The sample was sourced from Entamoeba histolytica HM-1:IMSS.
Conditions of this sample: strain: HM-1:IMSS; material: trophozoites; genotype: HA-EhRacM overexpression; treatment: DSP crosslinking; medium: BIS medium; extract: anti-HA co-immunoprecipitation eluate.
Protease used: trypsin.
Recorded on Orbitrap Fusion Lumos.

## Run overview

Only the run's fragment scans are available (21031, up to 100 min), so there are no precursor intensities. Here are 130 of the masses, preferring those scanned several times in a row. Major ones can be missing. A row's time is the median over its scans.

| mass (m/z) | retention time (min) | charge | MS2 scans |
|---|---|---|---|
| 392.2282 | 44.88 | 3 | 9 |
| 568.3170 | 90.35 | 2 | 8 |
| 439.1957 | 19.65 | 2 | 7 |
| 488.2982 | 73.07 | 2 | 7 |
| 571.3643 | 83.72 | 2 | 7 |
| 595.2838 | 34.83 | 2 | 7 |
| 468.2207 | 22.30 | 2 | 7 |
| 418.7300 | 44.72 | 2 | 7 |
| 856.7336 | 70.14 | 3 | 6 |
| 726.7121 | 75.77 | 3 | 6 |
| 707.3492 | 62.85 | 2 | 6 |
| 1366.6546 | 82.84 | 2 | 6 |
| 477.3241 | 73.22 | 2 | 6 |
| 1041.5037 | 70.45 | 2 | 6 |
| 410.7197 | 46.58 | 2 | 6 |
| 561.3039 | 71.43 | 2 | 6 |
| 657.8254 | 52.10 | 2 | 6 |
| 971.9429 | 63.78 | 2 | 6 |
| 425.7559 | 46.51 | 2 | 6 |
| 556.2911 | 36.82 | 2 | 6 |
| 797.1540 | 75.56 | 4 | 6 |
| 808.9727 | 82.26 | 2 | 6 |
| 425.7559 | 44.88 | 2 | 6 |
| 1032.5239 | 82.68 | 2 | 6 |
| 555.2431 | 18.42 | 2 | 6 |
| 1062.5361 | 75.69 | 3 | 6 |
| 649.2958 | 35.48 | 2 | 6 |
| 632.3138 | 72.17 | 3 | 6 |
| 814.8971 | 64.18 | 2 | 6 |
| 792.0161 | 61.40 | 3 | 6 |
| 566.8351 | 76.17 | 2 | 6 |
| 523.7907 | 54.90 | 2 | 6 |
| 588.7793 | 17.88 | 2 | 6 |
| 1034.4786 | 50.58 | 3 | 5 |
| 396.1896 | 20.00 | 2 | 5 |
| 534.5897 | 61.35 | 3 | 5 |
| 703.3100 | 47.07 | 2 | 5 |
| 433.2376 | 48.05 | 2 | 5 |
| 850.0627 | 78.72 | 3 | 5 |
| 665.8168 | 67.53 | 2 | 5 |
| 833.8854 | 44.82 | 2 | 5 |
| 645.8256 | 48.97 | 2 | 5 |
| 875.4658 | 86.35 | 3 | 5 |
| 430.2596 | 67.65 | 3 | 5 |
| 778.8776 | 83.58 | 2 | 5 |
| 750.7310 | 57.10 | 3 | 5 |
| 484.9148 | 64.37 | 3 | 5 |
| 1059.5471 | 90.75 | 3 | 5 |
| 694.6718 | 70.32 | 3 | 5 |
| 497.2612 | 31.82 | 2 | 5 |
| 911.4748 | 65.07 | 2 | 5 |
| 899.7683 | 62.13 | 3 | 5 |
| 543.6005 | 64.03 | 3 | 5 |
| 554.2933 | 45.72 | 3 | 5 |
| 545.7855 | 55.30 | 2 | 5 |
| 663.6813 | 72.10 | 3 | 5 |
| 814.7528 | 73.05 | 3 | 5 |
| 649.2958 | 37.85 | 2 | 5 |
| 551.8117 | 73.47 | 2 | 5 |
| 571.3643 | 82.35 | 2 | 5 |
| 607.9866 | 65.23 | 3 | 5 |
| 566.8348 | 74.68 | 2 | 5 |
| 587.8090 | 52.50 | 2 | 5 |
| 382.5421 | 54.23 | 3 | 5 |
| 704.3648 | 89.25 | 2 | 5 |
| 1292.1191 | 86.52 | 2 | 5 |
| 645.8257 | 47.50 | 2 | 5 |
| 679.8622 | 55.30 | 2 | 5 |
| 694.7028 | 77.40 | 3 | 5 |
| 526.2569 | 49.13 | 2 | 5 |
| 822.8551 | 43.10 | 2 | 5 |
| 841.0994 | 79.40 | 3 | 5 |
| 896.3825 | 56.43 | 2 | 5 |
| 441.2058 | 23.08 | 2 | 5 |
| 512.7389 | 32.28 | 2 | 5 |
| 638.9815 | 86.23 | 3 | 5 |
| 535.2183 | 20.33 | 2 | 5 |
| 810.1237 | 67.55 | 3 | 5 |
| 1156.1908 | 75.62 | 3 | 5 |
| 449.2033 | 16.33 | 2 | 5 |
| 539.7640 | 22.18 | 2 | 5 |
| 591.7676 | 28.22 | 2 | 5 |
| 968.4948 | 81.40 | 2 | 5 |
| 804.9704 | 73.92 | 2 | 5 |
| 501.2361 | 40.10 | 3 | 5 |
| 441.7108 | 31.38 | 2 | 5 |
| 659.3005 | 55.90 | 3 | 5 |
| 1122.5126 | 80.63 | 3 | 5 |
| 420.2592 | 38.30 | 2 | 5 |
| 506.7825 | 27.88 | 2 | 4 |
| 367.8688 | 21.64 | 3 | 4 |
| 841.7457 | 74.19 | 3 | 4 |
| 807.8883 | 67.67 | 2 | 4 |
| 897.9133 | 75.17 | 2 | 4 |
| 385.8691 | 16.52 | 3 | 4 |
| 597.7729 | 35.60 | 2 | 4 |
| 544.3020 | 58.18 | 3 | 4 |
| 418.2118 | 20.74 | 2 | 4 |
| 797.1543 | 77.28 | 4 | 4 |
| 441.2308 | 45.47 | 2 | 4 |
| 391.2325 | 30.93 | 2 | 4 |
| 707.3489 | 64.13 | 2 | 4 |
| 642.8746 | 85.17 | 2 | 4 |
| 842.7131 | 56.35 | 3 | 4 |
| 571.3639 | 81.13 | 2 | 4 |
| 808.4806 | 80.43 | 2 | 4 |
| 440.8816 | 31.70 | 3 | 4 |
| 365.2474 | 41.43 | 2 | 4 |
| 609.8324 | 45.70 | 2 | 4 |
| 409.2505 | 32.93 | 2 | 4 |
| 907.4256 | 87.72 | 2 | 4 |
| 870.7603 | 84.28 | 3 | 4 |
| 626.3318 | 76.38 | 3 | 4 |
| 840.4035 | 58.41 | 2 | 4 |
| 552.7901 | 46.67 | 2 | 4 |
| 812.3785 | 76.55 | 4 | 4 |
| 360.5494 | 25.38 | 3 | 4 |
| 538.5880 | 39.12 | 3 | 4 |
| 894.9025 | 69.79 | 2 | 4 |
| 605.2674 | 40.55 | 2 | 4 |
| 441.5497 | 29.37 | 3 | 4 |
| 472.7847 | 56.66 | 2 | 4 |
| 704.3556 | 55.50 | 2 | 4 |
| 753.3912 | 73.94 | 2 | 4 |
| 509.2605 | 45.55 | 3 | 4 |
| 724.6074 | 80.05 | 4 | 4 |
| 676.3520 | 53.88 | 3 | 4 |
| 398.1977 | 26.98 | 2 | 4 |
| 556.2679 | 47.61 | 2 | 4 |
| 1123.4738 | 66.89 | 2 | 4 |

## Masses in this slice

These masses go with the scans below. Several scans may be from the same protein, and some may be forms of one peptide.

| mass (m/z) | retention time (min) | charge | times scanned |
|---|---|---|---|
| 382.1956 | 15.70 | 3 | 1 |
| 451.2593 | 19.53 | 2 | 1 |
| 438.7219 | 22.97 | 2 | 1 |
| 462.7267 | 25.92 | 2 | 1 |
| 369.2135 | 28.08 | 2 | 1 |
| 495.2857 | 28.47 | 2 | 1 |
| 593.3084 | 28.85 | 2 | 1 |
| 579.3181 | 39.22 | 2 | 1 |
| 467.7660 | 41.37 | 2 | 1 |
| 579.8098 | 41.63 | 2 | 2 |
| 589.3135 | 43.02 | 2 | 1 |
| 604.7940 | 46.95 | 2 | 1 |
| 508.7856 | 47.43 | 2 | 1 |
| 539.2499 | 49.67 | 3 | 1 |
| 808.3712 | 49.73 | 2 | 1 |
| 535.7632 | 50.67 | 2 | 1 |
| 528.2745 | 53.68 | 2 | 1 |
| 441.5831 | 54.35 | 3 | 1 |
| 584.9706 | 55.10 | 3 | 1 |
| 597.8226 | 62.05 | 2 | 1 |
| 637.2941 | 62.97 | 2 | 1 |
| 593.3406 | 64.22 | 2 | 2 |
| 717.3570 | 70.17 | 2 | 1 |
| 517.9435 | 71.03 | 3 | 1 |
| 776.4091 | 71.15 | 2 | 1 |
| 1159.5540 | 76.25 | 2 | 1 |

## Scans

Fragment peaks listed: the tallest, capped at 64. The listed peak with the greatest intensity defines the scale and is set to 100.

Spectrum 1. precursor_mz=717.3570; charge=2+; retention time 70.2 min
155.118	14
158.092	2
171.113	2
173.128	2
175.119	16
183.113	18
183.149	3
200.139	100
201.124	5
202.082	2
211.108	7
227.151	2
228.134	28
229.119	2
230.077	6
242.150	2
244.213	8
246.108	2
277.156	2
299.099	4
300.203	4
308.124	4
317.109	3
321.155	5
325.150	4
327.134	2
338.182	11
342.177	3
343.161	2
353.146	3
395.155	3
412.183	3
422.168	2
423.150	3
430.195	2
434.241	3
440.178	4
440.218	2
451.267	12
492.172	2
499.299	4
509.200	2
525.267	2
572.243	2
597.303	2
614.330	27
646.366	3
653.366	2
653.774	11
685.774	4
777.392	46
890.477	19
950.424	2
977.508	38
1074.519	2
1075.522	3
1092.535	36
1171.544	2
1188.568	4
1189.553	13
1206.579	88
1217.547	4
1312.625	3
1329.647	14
Annotation: 158.092 (y1-17), 173.128 (internal SL-28), 175.119 (y1), 183.113 (internal SL-18), 200.139 (a2), 201.124 (internal SL), 202.082 (internal ND-28), 211.108 (b2-17), 228.134 (b2), 230.077 (internal ND), 277.156 (internal LY), 299.099 (internal NDS-18), 317.109 (internal NDS), 321.155 (y2-17), 325.150 (b3-17), 327.134 (internal YY), 338.182 (y2), 342.177 (b3), 343.161 (internal LND), 430.195 (internal LNDS), 434.241 (y3-17), 440.178 (b4-17), 440.218 (internal LYY), 451.267 (y3), 597.303 (y4-17), 614.330 (y4), 777.392 (y5), 890.477 (y6), 977.508 (y7), 1074.519 (y8-18), 1075.522 (y8-18 iso1), 1092.535 (y8), 1188.568 (y9-18), 1189.553 (y9-17), 1206.579 (y9)
Candidate: NLNDSLYYLYR
Posterior probability: 0.99

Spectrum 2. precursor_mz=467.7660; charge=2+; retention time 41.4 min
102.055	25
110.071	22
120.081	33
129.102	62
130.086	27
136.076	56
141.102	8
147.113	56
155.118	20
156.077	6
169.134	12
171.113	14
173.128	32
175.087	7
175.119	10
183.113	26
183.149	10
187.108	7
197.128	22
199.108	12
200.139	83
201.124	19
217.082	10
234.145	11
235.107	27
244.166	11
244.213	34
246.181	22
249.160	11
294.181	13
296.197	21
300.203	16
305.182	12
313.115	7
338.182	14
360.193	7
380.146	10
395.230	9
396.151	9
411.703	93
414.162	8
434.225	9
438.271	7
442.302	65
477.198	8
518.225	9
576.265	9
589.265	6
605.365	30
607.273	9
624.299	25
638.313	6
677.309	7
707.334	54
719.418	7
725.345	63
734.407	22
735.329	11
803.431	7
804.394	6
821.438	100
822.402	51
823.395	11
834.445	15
Annotation: 102.055 (immonium E), 129.102 (y1-18), 130.086 (y1-17), 136.076 (immonium Y), 147.113 (y1), 173.128 (a2), 183.113 (b2-18), 201.124 (b2), 246.181 (y2), 296.197 (internal PVV), 360.193 (internal YPV), 380.146 (internal SEY), 442.302 (y4), 477.198 (internal SEYP), 605.365 (y5), 734.407 (y6), 803.431 (y7-18), 821.438 (y7)
Candidate: ISEYPVVK
Posterior probability: 0.98

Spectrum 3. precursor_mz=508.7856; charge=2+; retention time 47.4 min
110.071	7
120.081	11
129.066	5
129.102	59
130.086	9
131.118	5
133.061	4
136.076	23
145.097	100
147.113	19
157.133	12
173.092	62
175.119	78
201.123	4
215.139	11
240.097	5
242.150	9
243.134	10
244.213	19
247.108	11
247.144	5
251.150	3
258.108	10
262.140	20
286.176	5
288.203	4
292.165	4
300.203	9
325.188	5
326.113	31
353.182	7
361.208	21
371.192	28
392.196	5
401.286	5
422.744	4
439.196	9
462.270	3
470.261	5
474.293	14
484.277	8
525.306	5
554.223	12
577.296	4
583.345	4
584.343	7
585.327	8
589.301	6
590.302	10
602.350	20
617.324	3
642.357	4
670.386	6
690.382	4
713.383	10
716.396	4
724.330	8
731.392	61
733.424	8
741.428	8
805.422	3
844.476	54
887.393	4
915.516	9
Annotation: 129.102 (y1-18), 130.086 (y1-17), 145.097 (a2), 147.113 (y1), 173.092 (b2), 215.139 (internal IE-28), 240.097 (internal EQ-18), 242.150 (internal QI), 243.134 (internal IE), 258.108 (internal EQ), 262.140 (y2), 286.176 (b3), 353.182 (internal IEQ-18), 361.208 (y3), 371.192 (internal IEQ), 422.744 (y7(2+)), 470.261 (internal EQIV), 474.293 (y4), 484.277 (internal IEQI), 584.343 (y5-18), 585.327 (y5-17), 602.350 (y5), 713.383 (y6-18), 731.392 (y6), 844.476 (y7), 915.516 (y8)
Candidate: TAIEQIVDK
Posterior probability: 0.99

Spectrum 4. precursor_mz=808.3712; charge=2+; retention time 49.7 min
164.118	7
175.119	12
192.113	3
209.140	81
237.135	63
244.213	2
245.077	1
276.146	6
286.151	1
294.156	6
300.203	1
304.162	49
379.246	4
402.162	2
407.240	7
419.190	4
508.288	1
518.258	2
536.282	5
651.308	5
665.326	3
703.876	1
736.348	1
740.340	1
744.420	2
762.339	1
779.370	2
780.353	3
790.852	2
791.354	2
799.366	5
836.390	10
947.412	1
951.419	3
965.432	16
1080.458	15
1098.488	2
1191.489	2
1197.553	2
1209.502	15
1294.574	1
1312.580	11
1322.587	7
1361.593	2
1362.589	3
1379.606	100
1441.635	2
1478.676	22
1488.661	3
Annotation: 175.119 (y1), 209.140 (a2), 237.135 (b2), 245.077 (internal ED), 276.146 (b3-18), 286.151 (y2-18), 294.156 (b3), 304.162 (y2), 379.246 (a4), 402.162 (y3-17), 407.240 (b4), 419.190 (y3), 508.288 (a5), 518.258 (y4), 536.282 (b5), 651.308 (b6), 665.326 (y5), 762.339 (b7-18), 779.370 (y6), 780.353 (b7), 799.366 (p-18(2+)), 836.390 (y7), 951.419 (b9), 965.432 (y8), 1080.458 (y9), 1098.488 (b10), 1191.489 (y10-18), 1197.553 (b11), 1209.502 (y10), 1294.574 (b12-18), 1312.580 (b12), 1322.587 (y11), 1361.593 (y12-18), 1362.589 (y12-17), 1379.606 (y12), 1441.635 (b13), 1478.676 (y13)
Candidate: HVGLEDEGNFVDER
Posterior probability: 0.99

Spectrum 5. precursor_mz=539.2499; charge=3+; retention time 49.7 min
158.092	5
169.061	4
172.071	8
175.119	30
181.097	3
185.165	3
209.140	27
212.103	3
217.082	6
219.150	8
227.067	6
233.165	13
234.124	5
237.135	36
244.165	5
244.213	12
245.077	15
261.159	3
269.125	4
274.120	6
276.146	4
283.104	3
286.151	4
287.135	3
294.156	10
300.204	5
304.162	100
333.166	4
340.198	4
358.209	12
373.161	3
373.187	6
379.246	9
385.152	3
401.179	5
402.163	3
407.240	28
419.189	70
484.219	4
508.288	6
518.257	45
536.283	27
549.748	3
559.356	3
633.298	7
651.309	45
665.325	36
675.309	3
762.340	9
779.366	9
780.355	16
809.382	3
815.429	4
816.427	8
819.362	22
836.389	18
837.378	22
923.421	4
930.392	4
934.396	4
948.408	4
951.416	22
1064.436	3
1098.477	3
Same neutral mass as scan 4, in a different charge state and at about the same time. Recurring here: scan 4's b10, y1, y2, y3, y4, y5, y6 and y7.
Annotation: 158.092 (y1-17), 172.071 (internal GN), 175.119 (y1), 209.140 (a2), 217.082 (internal ED-28), 227.067 (internal ED-18), 237.135 (b2), 245.077 (internal ED), 276.146 (b3-18), 286.151 (y2-18), 287.135 (y2-17), 294.156 (b3), 304.162 (y2), 333.166 (y5(2+)), 379.246 (a4), 401.179 (y3-18), 402.163 (y3-17), 407.240 (b4), 419.189 (y3), 508.288 (a5), 518.257 (y4), 536.283 (b5), 549.748 (b10(2+)), 633.298 (b6-18), 651.309 (b6), 665.325 (y5), 762.340 (b7-18), 779.366 (y6), 780.355 (b7), 809.382 (a8), 819.362 (b8-18), 836.389 (y7), 837.378 (b8), 923.421 (a9), 934.396 (b9-17), 948.408 (y8-17), 951.416 (b9), 1098.477 (b10)
Candidate: HVGLEDEGNFVDER
Posterior probability: 0.99

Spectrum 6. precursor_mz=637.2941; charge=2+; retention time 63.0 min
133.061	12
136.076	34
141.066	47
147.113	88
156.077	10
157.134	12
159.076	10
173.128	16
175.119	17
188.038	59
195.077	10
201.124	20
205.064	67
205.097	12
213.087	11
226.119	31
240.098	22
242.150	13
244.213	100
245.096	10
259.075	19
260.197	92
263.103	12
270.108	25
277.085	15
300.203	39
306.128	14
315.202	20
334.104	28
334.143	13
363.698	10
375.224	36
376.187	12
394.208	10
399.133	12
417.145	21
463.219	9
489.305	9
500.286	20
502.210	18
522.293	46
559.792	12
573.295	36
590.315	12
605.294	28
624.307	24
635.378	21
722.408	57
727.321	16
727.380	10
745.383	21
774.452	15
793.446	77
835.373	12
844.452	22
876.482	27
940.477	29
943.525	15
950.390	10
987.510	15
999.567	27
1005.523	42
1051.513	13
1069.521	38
Annotation: 141.066 (b2-64), 147.113 (y1), 205.064 (b2), 260.197 (y2), 270.108 (b3-64), 334.104 (b3), 375.224 (y3), 376.187 (internal LFD), 417.145 (b4-64), 463.219 (internal SLFD), 522.293 (y4), 605.294 (p-64(2+)), 635.378 (y5), 722.408 (y6), 793.446 (y7), 876.482 (y8-64), 940.477 (y8), 950.390 (b9-64), 1005.523 (y9-64), 1051.513 (y9-18), 1069.521 (y9)
Candidate: GM[Oxidation]EM[Oxidation]ASLFDLK
Posterior probability: 0.99
Probable co-eluting peptide: M[Oxidation]WPAPQIQVVSQNTPAK [z=3] - 315.202 (y3), 502.210 (b4), 727.321 (b6), 745.383 (y7), 844.452 (y8), 943.525 (y9)

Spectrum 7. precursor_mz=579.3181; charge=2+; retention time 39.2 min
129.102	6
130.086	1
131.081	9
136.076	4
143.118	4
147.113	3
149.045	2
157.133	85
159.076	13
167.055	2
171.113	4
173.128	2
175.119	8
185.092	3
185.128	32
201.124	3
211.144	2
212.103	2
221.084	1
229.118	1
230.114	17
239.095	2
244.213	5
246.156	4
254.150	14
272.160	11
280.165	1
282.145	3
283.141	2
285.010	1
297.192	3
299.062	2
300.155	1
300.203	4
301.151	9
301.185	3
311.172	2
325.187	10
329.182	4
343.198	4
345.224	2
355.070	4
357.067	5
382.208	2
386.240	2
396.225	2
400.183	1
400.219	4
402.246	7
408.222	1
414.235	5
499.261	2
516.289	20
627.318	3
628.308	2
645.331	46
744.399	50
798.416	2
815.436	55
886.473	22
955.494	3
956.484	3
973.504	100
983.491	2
Annotation: 131.081 (internal SA-28), 143.118 (internal AV-28), 157.133 (a2), 159.076 (internal SA), 171.113 (internal AV), 173.128 (internal IS-28), 175.119 (y1), 185.128 (b2), 201.124 (internal IS), 212.103 (internal SAA-18), 229.118 (internal VE), 230.114 (internal SAA), 246.156 (y2), 254.150 (b3-18), 272.160 (b3), 282.145 (internal AVE-18), 300.155 (internal AVE), 325.187 (b4-18), 329.182 (internal SAAV), 343.198 (b4), 345.224 (y3), 386.240 (a5), 396.225 (b5-18), 400.183 (internal VENG), 402.246 (y4), 408.222 (y8(2+)), 414.235 (b5), 499.261 (y5-17), 516.289 (y5), 627.318 (y6-18), 628.308 (y6-17), 645.331 (y6), 744.399 (y7), 798.416 (y8-17), 815.436 (y8), 886.473 (y9), 955.494 (y10-18), 956.484 (y10-17), 973.504 (y10)
Candidate: AISAAVENGVAR
Posterior probability: 0.99

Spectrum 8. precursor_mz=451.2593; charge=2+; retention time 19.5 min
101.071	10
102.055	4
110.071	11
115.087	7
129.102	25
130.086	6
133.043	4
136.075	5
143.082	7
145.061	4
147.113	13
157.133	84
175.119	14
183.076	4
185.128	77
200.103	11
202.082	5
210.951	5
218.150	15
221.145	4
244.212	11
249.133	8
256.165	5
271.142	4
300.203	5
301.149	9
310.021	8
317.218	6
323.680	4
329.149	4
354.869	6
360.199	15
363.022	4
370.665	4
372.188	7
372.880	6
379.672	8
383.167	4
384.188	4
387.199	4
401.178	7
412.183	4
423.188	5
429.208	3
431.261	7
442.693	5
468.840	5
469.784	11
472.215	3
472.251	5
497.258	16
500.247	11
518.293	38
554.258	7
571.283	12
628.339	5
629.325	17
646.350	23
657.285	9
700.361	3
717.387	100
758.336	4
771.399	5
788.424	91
Annotation: 101.071 (immonium Q), 115.087 (internal AA-28), 129.102 (y1-18), 130.086 (y1-17), 143.082 (internal AA), 147.113 (y1), 157.133 (a2), 185.128 (b2), 200.103 (internal AQ), 202.082 (internal SN), 218.150 (y2), 256.165 (b3), 271.142 (internal AAQ), 301.149 (internal SNV), 317.218 (y3), 323.680 (y6(2+)), 372.188 (internal SNVA), 401.178 (internal AQSN), 429.208 (internal QSNV), 431.261 (y4), 518.293 (y5), 628.339 (y6-18), 629.325 (y6-17), 646.350 (y6), 700.361 (y7-17), 717.387 (y7), 771.399 (y8-17), 788.424 (y8)
Candidate: IAAQSNVAK
Posterior probability: 0.99

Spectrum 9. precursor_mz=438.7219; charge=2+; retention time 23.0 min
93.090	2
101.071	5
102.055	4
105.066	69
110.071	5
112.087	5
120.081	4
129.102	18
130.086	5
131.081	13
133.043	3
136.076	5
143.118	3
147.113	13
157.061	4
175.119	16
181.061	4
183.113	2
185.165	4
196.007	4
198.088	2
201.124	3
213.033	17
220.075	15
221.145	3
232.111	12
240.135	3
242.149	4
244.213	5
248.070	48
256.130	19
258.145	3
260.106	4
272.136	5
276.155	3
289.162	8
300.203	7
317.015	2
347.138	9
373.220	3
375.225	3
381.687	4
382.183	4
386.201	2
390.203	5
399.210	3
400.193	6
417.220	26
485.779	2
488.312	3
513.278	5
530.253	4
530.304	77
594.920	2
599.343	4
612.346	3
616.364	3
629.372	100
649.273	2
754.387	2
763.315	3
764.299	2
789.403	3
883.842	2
Annotation: 101.071 (immonium Q), 112.087 (immonium R-17), 133.043 (immonium C(cam)), 175.119 (y1), 220.075 (a2), 232.111 (internal C[Carbamidomethyl]V-28), 242.149 (internal IQ), 248.070 (b2), 260.106 (internal C[Carbamidomethyl]V), 272.136 (y2-17), 289.162 (y2), 347.138 (b3), 399.210 (y3-18), 400.193 (y3-17), 417.220 (y3), 513.278 (y4-17), 530.304 (y4), 612.346 (y5-17), 629.372 (y5), 789.403 (y6)
Candidate: SC[Carbamidomethyl]VIQNR
Posterior probability: 0.99

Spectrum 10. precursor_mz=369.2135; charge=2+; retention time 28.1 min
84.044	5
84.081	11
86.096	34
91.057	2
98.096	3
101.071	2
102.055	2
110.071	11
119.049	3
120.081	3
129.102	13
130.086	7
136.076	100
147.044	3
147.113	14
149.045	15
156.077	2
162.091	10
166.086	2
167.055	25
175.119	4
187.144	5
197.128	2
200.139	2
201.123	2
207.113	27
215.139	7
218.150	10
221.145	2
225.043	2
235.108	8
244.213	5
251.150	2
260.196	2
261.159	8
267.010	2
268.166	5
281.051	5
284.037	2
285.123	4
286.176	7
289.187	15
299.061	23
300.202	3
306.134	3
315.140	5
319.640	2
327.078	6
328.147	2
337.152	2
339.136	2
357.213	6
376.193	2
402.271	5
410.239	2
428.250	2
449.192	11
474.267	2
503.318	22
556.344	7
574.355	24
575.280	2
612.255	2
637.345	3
Annotation: 84.081 (immonium K-17), 86.096 (immonium L/I), 129.102 (y1-18), 130.086 (y1-17), 136.076 (immonium Y), 147.113 (y1), 187.144 (internal TL-28), 197.128 (internal TL-18), 200.139 (y2-18), 201.123 (y2-17), 207.113 (a2), 215.139 (internal TL), 218.150 (y2), 235.108 (b2), 268.166 (internal ATL-18), 286.176 (internal ATL), 289.187 (y3), 357.213 (internal ATLA), 402.271 (y4), 503.318 (y5), 556.344 (y6-18), 574.355 (y6)
Candidate: YATLAAK
Posterior probability: 0.99

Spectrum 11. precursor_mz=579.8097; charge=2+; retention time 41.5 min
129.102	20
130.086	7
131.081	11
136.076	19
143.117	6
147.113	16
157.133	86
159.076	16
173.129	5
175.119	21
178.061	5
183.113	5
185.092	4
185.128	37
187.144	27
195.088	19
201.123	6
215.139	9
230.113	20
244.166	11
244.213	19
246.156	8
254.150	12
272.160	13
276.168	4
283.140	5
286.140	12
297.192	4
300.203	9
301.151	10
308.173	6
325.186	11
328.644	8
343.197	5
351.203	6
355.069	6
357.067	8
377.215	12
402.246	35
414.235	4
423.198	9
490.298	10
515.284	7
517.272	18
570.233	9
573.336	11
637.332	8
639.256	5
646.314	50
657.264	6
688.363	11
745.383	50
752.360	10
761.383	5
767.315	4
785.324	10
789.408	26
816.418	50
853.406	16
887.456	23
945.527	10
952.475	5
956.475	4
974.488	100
Relative to scan 7, the neutral mass is about 0.98 Da heavier. Shared peaks include scan 7's b2, b3, b4, b5, y1, y2 and y4. Moved by the same mass: that scan's y5 to 517.272, y6 to 646.314, y7 to 745.383, y8 to 816.418, y9 to 887.456.
Annotation: 131.081 (internal SA-28), 157.133 (a2), 159.076 (internal SA), 173.129 (internal IS-28), 175.119 (y1), 183.113 (internal IS-18), 185.128 (b2), 201.123 (internal IS), 230.113 (internal SAA), 244.166 (a3), 246.156 (y2), 254.150 (b3-18), 272.160 (b3), 325.186 (b4-18), 343.197 (b4), 402.246 (y4), 414.235 (b5), 517.272 (y5), 646.314 (y6), 745.383 (y7), 816.418 (y8), 887.456 (y9), 956.475 (y10-18), 974.488 (y10)
Candidate: AISAAVEN[Deamidated]GVAR
Posterior probability: 0.99

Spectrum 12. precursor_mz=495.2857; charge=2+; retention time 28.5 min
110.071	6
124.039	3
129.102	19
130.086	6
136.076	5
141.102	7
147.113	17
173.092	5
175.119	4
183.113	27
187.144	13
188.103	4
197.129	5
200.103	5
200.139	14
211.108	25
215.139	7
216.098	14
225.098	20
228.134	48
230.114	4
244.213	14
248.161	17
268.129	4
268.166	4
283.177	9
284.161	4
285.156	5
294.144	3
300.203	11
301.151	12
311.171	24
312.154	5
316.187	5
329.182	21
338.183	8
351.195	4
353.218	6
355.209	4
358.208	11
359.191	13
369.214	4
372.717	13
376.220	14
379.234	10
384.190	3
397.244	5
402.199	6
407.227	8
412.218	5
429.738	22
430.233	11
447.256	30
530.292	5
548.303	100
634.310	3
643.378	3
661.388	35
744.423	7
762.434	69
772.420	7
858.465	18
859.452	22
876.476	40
Annotation: 129.102 (y1-18), 130.086 (y1-17), 147.113 (y1), 173.092 (internal TA), 187.144 (internal TI-28), 188.103 (internal NT-28), 197.129 (internal TI-18), 200.103 (internal AQ), 200.139 (a2), 211.108 (b2-17), 215.139 (internal TI), 216.098 (internal NT), 228.134 (b2), 230.114 (internal QT), 248.161 (y2), 301.151 (internal TAQ), 311.171 (b3-18), 312.154 (b3-17), 316.187 (internal TIT), 329.182 (b3), 358.208 (y3-18), 359.191 (y3-17), 372.717 (y7-18(2+)), 376.220 (y3), 402.199 (internal TAQT), 429.738 (y8-18(2+)), 430.233 (y4-17), 447.256 (y4), 530.292 (y5-18), 548.303 (y5), 643.378 (y6-18), 661.388 (y6), 744.423 (y7-18), 762.434 (y7), 858.465 (y8-18), 859.452 (y8-17), 876.476 (y8)
Candidate: INTITAQTK
Posterior probability: 0.99

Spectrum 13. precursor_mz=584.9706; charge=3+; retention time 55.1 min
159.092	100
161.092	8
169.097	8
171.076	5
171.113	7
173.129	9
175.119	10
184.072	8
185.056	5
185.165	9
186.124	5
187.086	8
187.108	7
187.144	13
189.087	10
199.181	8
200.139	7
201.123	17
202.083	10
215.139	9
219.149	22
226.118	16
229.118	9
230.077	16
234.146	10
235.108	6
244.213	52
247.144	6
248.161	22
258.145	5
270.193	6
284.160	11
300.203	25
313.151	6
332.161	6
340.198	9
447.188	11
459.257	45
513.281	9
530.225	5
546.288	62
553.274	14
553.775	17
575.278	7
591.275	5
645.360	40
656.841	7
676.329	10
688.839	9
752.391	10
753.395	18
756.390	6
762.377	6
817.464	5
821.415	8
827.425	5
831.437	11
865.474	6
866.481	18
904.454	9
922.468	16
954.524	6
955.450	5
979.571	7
Annotation: 159.092 (immonium W), 219.149 (a2), 234.146 (y2), 247.144 (b2), 284.160 (internal VSP), 313.151 (internal SPQ), 332.161 (internal PAY), 447.188 (internal PAYD), 459.257 (y4), 546.288 (y5), 645.360 (y6), 821.415 (b7), 831.437 (y7), 904.454 (b8-18), 922.468 (b8)
Candidate: FVKPAYDTWVSPQSK
Posterior probability: 0.99

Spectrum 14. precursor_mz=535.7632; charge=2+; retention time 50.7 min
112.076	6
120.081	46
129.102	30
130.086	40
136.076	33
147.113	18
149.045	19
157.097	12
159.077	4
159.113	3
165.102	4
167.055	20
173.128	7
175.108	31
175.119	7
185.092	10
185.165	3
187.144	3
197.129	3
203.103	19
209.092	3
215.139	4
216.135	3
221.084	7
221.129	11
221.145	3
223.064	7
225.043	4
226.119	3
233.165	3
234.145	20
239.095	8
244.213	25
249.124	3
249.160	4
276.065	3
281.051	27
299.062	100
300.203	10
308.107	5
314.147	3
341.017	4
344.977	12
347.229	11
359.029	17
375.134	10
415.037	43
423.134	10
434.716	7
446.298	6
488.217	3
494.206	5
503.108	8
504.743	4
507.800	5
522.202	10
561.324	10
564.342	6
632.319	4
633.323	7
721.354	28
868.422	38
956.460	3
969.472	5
Annotation: 120.081 (immonium F), 129.102 (y1-18), 130.086 (y1-17), 147.113 (y1), 175.108 (a2), 185.092 (b2-18), 203.103 (b2), 215.139 (y4-17(2+)), 216.135 (y2-18), 234.145 (y2), 347.229 (y3), 375.134 (internal C[Carbamidomethyl]DV), 423.134 (internal FC[Carbamidomethyl]D), 434.716 (y7(2+)), 446.298 (y4), 488.217 (internal C[Carbamidomethyl]DVI), 522.202 (internal FC[Carbamidomethyl]DV), 561.324 (y5), 721.354 (y6), 868.422 (y7), 969.472 (y8)
Candidate: TTFC[Carbamidomethyl]DVISK
Posterior probability: 0.99

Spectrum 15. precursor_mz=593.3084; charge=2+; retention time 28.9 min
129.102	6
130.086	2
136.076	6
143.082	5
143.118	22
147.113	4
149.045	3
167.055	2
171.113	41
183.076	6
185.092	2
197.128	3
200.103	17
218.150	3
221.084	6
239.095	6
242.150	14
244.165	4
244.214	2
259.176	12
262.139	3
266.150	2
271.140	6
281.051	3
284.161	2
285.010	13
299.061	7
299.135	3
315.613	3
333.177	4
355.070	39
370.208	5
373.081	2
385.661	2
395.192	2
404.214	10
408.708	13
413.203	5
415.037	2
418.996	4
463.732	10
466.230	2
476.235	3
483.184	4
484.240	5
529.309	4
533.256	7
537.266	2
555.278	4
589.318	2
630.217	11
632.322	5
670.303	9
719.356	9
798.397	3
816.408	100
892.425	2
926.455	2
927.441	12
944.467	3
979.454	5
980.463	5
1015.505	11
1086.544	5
Annotation: 129.102 (y1-18), 130.086 (y1-17), 143.082 (internal AA), 143.118 (a2), 147.113 (y1), 171.113 (b2), 185.092 (internal PS), 200.103 (internal AQ), 242.150 (b3), 262.139 (y2), 266.150 (internal PSV-18), 271.140 (internal AAQ), 284.161 (internal PSV), 333.177 (y3), 370.208 (b4), 404.214 (y4), 408.708 (y8(2+)), 413.203 (internal PSVE), 463.732 (y9-18(2+)), 484.240 (internal PSVEA), 533.256 (y5), 537.266 (b6-17), 555.278 (internal PSVEAA), 632.322 (y6), 719.356 (y7), 798.397 (y8-18), 816.408 (y8), 926.455 (y9-18), 927.441 (y9-17), 944.467 (y9), 1015.505 (y10), 1086.544 (y11)
Candidate: VAAQPSVEAADK
Posterior probability: 0.99
Probable co-eluting peptide: SEHEM[Oxidation]PASSSEIEEAK [z=3] - 218.150 (y2), 476.235 (y4), 483.184 (b4), 589.318 (y5), 630.217 (b5), 892.425 (y8), 979.454 (y9)

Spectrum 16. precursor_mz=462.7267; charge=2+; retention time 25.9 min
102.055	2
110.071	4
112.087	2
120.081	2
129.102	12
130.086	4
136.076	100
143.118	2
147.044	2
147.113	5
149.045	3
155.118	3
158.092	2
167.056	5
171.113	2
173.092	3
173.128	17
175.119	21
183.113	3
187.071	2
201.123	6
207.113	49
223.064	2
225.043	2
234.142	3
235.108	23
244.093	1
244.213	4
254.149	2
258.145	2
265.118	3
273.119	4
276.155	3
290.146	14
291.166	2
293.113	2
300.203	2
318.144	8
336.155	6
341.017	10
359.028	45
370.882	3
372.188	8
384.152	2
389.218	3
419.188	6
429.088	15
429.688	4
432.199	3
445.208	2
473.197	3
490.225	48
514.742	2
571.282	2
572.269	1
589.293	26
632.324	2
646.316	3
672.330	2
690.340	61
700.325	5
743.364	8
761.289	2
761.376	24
Annotation: 102.055 (immonium E), 112.087 (immonium R-17), 136.076 (immonium Y), 143.118 (internal VA-28), 158.092 (y1-17), 171.113 (internal VA), 173.092 (internal AT), 173.128 (internal TV-28), 175.119 (y1), 183.113 (internal TV-18), 201.123 (internal TV), 207.113 (a2), 235.108 (b2), 273.119 (y2-17), 290.146 (y2), 318.144 (b3-18), 336.155 (b3), 372.188 (y7-18(2+)), 419.188 (y3), 473.197 (y4-17), 490.225 (y4), 571.282 (y5-18), 572.269 (y5-17), 589.293 (y5), 672.330 (y6-18), 690.340 (y6), 743.364 (y7-18), 761.376 (y7)
Candidate: YATVAEDR
Posterior probability: 0.99

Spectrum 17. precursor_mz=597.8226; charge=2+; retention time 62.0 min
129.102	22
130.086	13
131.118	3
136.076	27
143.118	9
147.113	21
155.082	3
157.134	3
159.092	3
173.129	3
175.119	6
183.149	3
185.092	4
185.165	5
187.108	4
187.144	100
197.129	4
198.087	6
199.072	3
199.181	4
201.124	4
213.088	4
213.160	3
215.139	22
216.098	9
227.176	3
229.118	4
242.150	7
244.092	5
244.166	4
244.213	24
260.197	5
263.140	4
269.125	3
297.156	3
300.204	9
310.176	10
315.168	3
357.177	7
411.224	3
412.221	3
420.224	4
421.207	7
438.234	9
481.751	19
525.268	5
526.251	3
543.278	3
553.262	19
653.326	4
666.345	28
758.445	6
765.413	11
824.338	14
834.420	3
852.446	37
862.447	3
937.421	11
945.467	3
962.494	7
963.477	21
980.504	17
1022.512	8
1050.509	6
Annotation: 129.102 (y1-18), 130.086 (y1-17), 136.076 (immonium Y), 147.113 (y1), 185.165 (internal VL-28), 187.108 (internal SV), 187.144 (a2), 197.129 (b2-18), 198.087 (internal QS-18), 201.124 (internal LD-28), 213.160 (internal VL), 215.139 (b2), 216.098 (internal QS), 229.118 (internal LD), 242.150 (internal LQ), 244.092 (internal DQ), 297.156 (internal QSV-18), 310.176 (y2), 315.168 (internal QSV), 357.177 (internal LDQ), 412.221 (b4-18), 420.224 (y3-18), 421.207 (y3-17), 438.234 (y3), 481.751 (y8-18(2+)), 553.262 (y4), 666.345 (y5), 765.413 (y6), 852.446 (y7), 962.494 (y8-18), 963.477 (y8-17), 980.504 (y8)
Candidate: TLQSVLDQYK
Posterior probability: 0.99

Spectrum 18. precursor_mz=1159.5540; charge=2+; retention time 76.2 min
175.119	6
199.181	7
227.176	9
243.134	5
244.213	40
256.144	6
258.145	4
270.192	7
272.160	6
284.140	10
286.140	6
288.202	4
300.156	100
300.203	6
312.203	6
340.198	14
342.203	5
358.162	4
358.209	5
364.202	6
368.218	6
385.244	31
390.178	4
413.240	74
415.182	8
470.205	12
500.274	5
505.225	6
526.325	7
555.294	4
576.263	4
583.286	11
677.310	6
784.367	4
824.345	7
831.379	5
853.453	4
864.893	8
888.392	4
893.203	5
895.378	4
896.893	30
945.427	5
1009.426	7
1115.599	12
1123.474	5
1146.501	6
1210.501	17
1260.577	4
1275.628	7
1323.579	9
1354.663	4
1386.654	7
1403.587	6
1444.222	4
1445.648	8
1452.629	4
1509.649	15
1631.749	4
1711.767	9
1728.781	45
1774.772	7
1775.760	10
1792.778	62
Annotation: 199.181 (internal II-28), 227.176 (internal II), 243.134 (internal EI), 256.144 (internal PW-28), 258.145 (y2-18), 272.160 (a3), 284.140 (internal PW), 300.156 (b3), 342.203 (internal DII), 385.244 (a4), 413.240 (b4), 470.205 (internal PWGE), 505.225 (y4), 526.325 (b5), 576.263 (y5), 583.286 (internal PWGEI), 677.310 (y6), 824.345 (y7), 831.379 (y8-64), 864.893 (y16-64(2+)), 895.378 (y8), 896.893 (y16(2+)), 945.427 (y9-64), 1009.426 (y9), 1123.474 (y10), 1146.501 (y11-64), 1210.501 (y11), 1323.579 (y12), 1445.648 (y14-64), 1452.629 (y13), 1509.649 (y14), 1728.781 (y16-64), 1774.772 (y16-18), 1775.760 (y16-17), 1792.778 (y16)
Candidate: ADIIIPWGEISNNAM[Oxidation]TADNEK
Posterior probability: 0.99

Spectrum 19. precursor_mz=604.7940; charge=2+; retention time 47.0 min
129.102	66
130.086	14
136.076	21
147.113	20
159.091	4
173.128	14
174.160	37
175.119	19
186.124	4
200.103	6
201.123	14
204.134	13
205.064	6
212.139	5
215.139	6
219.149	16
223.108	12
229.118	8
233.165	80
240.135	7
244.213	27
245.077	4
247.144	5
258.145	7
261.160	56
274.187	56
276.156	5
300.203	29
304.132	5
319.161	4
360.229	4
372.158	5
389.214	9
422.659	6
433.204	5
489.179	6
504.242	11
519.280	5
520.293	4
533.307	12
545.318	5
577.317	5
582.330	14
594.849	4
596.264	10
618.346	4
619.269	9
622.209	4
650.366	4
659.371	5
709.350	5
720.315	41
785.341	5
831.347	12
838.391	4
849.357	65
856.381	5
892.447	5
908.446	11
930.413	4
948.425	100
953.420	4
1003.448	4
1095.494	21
Annotation: 175.119 (y1), 201.123 (internal VE-28), 219.149 (internal FV-28), 229.118 (internal VE), 233.165 (a2), 247.144 (internal FV), 261.160 (b2), 274.187 (y2), 360.229 (b3), 389.214 (y3), 504.242 (y4), 619.269 (y5), 720.315 (y6), 831.347 (y7-18), 849.357 (y7), 930.413 (y8-18), 948.425 (y8), 1095.494 (y9)
Candidate: IFVETDDDVR
Posterior probability: 0.99
Probable co-eluting peptide: M[Oxidation]GVAQSAFFAHENEEK [z=3] - 147.113 (y1), 205.064 (b2), 276.156 (y2), 304.132 (b3), 785.341 (y6), 856.381 (y7), 1003.448 (y8)

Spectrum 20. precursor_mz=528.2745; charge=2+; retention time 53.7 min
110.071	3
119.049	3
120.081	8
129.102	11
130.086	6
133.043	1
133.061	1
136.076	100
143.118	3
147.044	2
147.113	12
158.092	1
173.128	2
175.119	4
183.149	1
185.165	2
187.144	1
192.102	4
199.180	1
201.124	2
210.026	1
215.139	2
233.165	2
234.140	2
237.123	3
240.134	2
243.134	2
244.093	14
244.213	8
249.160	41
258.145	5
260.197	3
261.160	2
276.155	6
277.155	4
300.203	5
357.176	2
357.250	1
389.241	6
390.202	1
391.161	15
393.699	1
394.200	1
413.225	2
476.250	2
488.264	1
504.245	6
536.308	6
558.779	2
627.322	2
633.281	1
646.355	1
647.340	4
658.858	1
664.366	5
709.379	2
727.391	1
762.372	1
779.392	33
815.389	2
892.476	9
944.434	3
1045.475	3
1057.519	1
Annotation: 120.081 (immonium F), 129.102 (y1-18), 130.086 (y1-17), 136.076 (immonium Y), 147.113 (y1), 215.139 (internal IE-28), 233.165 (internal FI-28), 243.134 (internal IE), 244.093 (internal DQ), 249.160 (a2), 258.145 (y2-18), 261.160 (internal FI), 276.155 (y2), 277.155 (b2), 357.176 (internal IDQ), 389.241 (y3), 390.202 (y6(2+)), 391.161 (internal DQF), 504.245 (internal IDQF), 536.308 (y4), 646.355 (y5-18), 647.340 (y5-17), 664.366 (y5), 779.392 (y6), 892.476 (y7)
Candidate: YIDQFIEK
Posterior probability: 0.99

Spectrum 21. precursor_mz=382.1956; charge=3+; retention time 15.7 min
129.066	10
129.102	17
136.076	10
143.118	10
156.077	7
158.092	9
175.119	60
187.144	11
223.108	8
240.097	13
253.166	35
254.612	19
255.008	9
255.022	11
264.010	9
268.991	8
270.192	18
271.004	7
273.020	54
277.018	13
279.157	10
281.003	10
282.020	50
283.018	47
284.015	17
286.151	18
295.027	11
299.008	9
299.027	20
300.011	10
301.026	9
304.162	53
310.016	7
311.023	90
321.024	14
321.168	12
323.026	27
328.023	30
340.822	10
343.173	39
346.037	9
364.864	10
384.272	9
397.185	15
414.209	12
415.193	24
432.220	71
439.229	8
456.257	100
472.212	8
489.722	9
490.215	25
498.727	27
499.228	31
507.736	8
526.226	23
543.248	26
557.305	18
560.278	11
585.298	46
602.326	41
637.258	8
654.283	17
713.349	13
Annotation: 158.092 (y1-17), 175.119 (y1), 253.166 (b2-17), 270.192 (b2), 286.151 (y2-18), 304.162 (y2), 343.173 (internal RAD), 414.209 (y3-18), 415.193 (y3-17), 432.220 (y3), 439.229 (b4-17), 456.257 (b4), 472.212 (internal RADE), 507.736 (y8-17(2+)), 543.248 (y4-17), 557.305 (a5), 560.278 (y4), 585.298 (b5)
Candidate: IRADEQQER
Posterior probability: 0.99

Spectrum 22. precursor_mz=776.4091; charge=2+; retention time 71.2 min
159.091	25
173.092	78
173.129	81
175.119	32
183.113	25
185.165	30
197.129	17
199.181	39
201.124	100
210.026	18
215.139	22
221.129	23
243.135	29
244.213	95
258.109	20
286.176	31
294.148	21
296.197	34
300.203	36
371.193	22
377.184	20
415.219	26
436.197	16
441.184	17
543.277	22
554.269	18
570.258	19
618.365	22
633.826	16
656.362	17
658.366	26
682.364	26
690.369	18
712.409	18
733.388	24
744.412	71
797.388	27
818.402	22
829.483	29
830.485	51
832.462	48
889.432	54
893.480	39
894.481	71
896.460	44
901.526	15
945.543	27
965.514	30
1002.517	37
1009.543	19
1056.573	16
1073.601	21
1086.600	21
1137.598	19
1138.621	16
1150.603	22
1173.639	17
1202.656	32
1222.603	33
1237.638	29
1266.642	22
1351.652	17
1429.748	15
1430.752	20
Against scan 3, the neutral mass is about 535.25 Da heavier. Recurring here: that scan's b2 and b3. Shifted by that mass: scan 3's y1 to 682.364 (y5 here), y2 to 797.388 (y6 here), y3 to 896.460 (y7 here), y4 to 1009.543 (y8 here), y5 to 1137.598 (y9 here).
Annotation: 173.092 (b2), 286.176 (b3), 294.148 (y2), 371.193 (internal IEQ), 377.184 (y3-64), 415.219 (b4), 441.184 (y3), 543.277 (b5), 554.269 (y4), 618.365 (y5-64), 633.826 (y10(2+)), 656.362 (b6), 658.366 (y11-64(2+)), 682.364 (y5), 690.369 (y11(2+)), 733.388 (y6-64), 744.412 (p-64(2+)), 797.388 (y6), 832.462 (y7-64), 896.460 (y7), 945.543 (y8-64), 1009.543 (y8), 1073.601 (y9-64), 1137.598 (y9), 1266.642 (y10)
Candidate: TAIEQIVDKLM[Oxidation]M[Oxidation]K
Posterior probability: 0.99

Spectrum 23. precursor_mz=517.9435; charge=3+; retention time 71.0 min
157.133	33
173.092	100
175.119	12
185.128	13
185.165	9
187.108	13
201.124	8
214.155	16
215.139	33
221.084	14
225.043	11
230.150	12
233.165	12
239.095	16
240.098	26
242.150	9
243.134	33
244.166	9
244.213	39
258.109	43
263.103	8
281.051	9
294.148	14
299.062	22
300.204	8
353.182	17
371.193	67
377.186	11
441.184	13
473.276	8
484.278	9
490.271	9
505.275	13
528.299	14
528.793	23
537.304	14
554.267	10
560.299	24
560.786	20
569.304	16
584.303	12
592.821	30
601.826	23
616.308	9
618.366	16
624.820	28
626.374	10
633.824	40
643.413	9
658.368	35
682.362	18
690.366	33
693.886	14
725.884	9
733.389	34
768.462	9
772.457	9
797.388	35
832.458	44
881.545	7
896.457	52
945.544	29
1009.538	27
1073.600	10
Same neutral mass as scan 22, in a different charge state and at about the same time. The peaks in common include that scan's y3, y4, y5, y6, y7, y8, y10(2+) and y11(2+).
Annotation: 173.092 (b2), 230.150 (y2-64), 294.148 (y2), 353.182 (internal IEQ-18), 371.193 (internal IEQ), 377.186 (y3-64), 441.184 (y3), 473.276 (y8-64(2+)), 484.278 (internal IEQI), 490.271 (y4-64), 505.275 (y8(2+)), 537.304 (y9-64(2+)), 554.267 (y4), 560.299 (y9-18(2+)), 560.786 (y9-17(2+)), 569.304 (y9(2+)), 601.826 (y10-64(2+)), 618.366 (y5-64), 624.820 (y10-18(2+)), 633.824 (y10(2+)), 658.368 (y11-64(2+)), 682.362 (y5), 690.366 (y11(2+)), 693.886 (y12-64(2+)), 725.884 (y12(2+)), 733.389 (y6-64), 797.388 (y6), 832.458 (y7-64), 896.457 (y7), 945.544 (y8-64), 1009.538 (y8), 1073.600 (y9-64)
Candidate: TAIEQIVDKLM[Oxidation]M[Oxidation]K
Posterior probability: 0.99

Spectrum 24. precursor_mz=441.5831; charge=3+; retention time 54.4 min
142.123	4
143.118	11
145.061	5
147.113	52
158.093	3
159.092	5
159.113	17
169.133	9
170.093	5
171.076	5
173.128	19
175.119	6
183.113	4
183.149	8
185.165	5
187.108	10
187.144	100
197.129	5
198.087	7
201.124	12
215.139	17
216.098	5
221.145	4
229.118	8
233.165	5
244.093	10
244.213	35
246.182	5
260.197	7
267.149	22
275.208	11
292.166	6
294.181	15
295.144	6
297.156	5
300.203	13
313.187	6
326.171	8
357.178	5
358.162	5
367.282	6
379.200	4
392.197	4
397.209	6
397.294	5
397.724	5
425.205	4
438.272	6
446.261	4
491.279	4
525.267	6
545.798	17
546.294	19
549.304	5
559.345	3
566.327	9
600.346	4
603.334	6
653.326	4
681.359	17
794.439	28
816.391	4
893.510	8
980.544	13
Against scan 17, this peptide measures about 128.10 Da heavier. The peaks in common include that scan's b2 and y1. Shifted by that mass: that scan's y2 to 438.272 (y3 here), y3 to 566.327 (y4 here), y4 to 681.359 (y5 here), y5 to 794.439 (y6 here), y6 to 893.510 (y7 here).
Annotation: 147.113 (y1), 159.113 (internal SV-28), 187.108 (internal SV), 187.144 (a2), 197.129 (b2-18), 198.087 (internal QS-18), 201.124 (internal LD-28), 215.139 (b2), 216.098 (internal QS), 229.118 (internal LD), 244.093 (internal DQ), 275.208 (y2), 292.166 (internal YK), 326.171 (b3-17), 357.178 (internal LDQ), 397.724 (y6(2+)), 438.272 (y3), 545.798 (y9-18(2+)), 546.294 (y9-17(2+)), 549.304 (y4-17), 566.327 (y4), 681.359 (y5), 794.439 (y6), 893.510 (y7), 980.544 (y8)
Candidate: TLQSVLDQYKK
Posterior probability: 0.99

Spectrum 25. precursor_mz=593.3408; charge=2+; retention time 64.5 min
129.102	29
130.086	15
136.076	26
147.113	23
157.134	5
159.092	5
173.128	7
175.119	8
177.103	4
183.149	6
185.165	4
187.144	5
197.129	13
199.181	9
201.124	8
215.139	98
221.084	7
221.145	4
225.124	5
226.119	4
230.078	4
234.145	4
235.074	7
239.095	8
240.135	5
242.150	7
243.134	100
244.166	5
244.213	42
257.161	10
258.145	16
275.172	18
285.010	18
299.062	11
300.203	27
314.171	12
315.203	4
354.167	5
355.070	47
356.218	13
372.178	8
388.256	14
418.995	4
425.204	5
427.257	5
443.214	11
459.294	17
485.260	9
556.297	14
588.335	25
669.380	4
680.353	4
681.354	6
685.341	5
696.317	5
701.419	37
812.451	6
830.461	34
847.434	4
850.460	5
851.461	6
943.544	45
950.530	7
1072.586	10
Annotation: 129.102 (y1-18), 130.086 (y1-17), 147.113 (y1), 215.139 (a2), 225.124 (b2-18), 242.150 (internal IQ), 243.134 (b2), 257.161 (y2-18), 258.145 (y2-17), 275.172 (y2), 314.171 (internal IEA), 354.167 (internal ELE-18), 356.218 (b3), 372.178 (internal ELE), 388.256 (y3), 427.257 (internal IEAI), 443.214 (internal EIEA), 459.294 (y4), 485.260 (b4), 588.335 (y5), 701.419 (y6), 812.451 (y7-18), 830.461 (y7), 943.544 (y8), 1072.586 (y9)
Candidate: LELEIEAIQK
Posterior probability: 0.99

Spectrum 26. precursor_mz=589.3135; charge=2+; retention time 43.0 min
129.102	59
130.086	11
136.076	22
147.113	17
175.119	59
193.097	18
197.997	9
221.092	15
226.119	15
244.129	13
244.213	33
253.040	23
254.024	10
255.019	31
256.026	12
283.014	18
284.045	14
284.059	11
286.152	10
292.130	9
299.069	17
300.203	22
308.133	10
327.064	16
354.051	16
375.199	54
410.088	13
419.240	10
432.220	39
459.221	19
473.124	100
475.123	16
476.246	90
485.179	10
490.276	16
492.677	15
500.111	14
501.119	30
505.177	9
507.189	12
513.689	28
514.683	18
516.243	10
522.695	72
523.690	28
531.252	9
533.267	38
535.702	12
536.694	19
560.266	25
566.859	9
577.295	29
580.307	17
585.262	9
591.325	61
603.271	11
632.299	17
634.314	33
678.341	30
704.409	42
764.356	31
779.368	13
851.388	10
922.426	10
Annotation: 175.119 (y1), 419.240 (y3), 490.276 (y4), 580.307 (p-18(2+)), 591.325 (y5), 704.409 (y6)
Candidate: ETDKITAPFR
Posterior probability: 0.90

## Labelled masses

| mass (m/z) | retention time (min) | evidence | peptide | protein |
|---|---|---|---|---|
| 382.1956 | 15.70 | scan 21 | IRADEQQER | Uncharacterized protein (C4M2R6) |
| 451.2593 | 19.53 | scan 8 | IAAQSNVAK | Uncharacterized protein (C4M2R6) |
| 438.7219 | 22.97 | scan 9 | SC[Carbamidomethyl]VIQNR | Uncharacterized protein (C4M2R6) |
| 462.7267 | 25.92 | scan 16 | YATVAEDR | Uncharacterized protein (C4M2R6) |
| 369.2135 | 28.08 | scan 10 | YATLAAK | Uncharacterized protein (C4M2R6) |
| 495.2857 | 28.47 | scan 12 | INTITAQTK | Uncharacterized protein (C4M2R6) |
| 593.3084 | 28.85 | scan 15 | VAAQPSVEAADK | Uncharacterized protein (C4M2R6) |
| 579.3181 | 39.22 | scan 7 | AISAAVENGVAR | Uncharacterized protein (C4M2R6) |
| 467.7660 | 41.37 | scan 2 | ISEYPVVK | uridine/cytidine kinase (C4MAI6) |
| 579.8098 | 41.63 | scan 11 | AISAAVEN[Deamidated]GVAR | Uncharacterized protein (C4M2R6) |
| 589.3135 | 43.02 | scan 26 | ETDKITAPFR | Uncharacterized protein (C4M2R6) |
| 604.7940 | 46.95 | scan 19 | IFVETDDDVR | uridine/cytidine kinase (C4MAI6) |
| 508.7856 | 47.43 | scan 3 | TAIEQIVDK | Uncharacterized protein (C4M2R6) |
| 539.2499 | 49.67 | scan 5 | HVGLEDEGNFVDER | Uncharacterized protein (C4M2R6) |
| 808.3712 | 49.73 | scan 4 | HVGLEDEGNFVDER | Uncharacterized protein (C4M2R6) |
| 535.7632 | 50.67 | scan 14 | TTFC[Carbamidomethyl]DVISK | uridine/cytidine kinase (C4MAI6) |
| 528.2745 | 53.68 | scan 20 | YIDQFIEK | uridine/cytidine kinase (C4MAI6) |
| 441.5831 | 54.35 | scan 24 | TLQSVLDQYKK | uridine/cytidine kinase (C4MAI6) |
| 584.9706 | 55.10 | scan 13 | FVKPAYDTWVSPQSK | uridine/cytidine kinase (C4MAI6) |
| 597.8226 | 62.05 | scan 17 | TLQSVLDQYK | uridine/cytidine kinase (C4MAI6) |
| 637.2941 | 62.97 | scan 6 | GM[Oxidation]EM[Oxidation]ASLFDLK | uridine/cytidine kinase (C4MAI6) |
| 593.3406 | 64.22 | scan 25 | LELEIEAIQK | Uncharacterized protein (C4M2R6) |
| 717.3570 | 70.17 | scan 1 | NLNDSLYYLYR | Uncharacterized protein (C4M2R6) |
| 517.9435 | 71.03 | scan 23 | TAIEQIVDKLM[Oxidation]M[Oxidation]K | Uncharacterized protein (C4M2R6) |
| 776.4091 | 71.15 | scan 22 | TAIEQIVDKLM[Oxidation]M[Oxidation]K | Uncharacterized protein (C4M2R6) |
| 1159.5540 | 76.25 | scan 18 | ADIIIPWGEISNNAM[Oxidation]TADNEK | uridine/cytidine kinase (C4MAI6) |

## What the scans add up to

- Scans 1, 3, 4, 5, 7, 8, 9, 10, 11, 12, 15, 16, 21, 22, 23, 25 and 26: 14 peptides of Uncharacterized protein (EHI_160980, C4M2R6). These scans cover residues 24-39, 45-64, 68-75, 78-87, 106-115, 127-140, 158-173, 207-218 and 227-251 of its 304 residues.
- Scans 2, 6, 13, 14, 17, 18, 19, 20 and 24: 9 peptides of uridine/cytidine kinase (EHI_196580, C4MAI6). These scans cover residues 24-32, 126-146, 161-186, 188-216 and 221-228 of its 257 residues.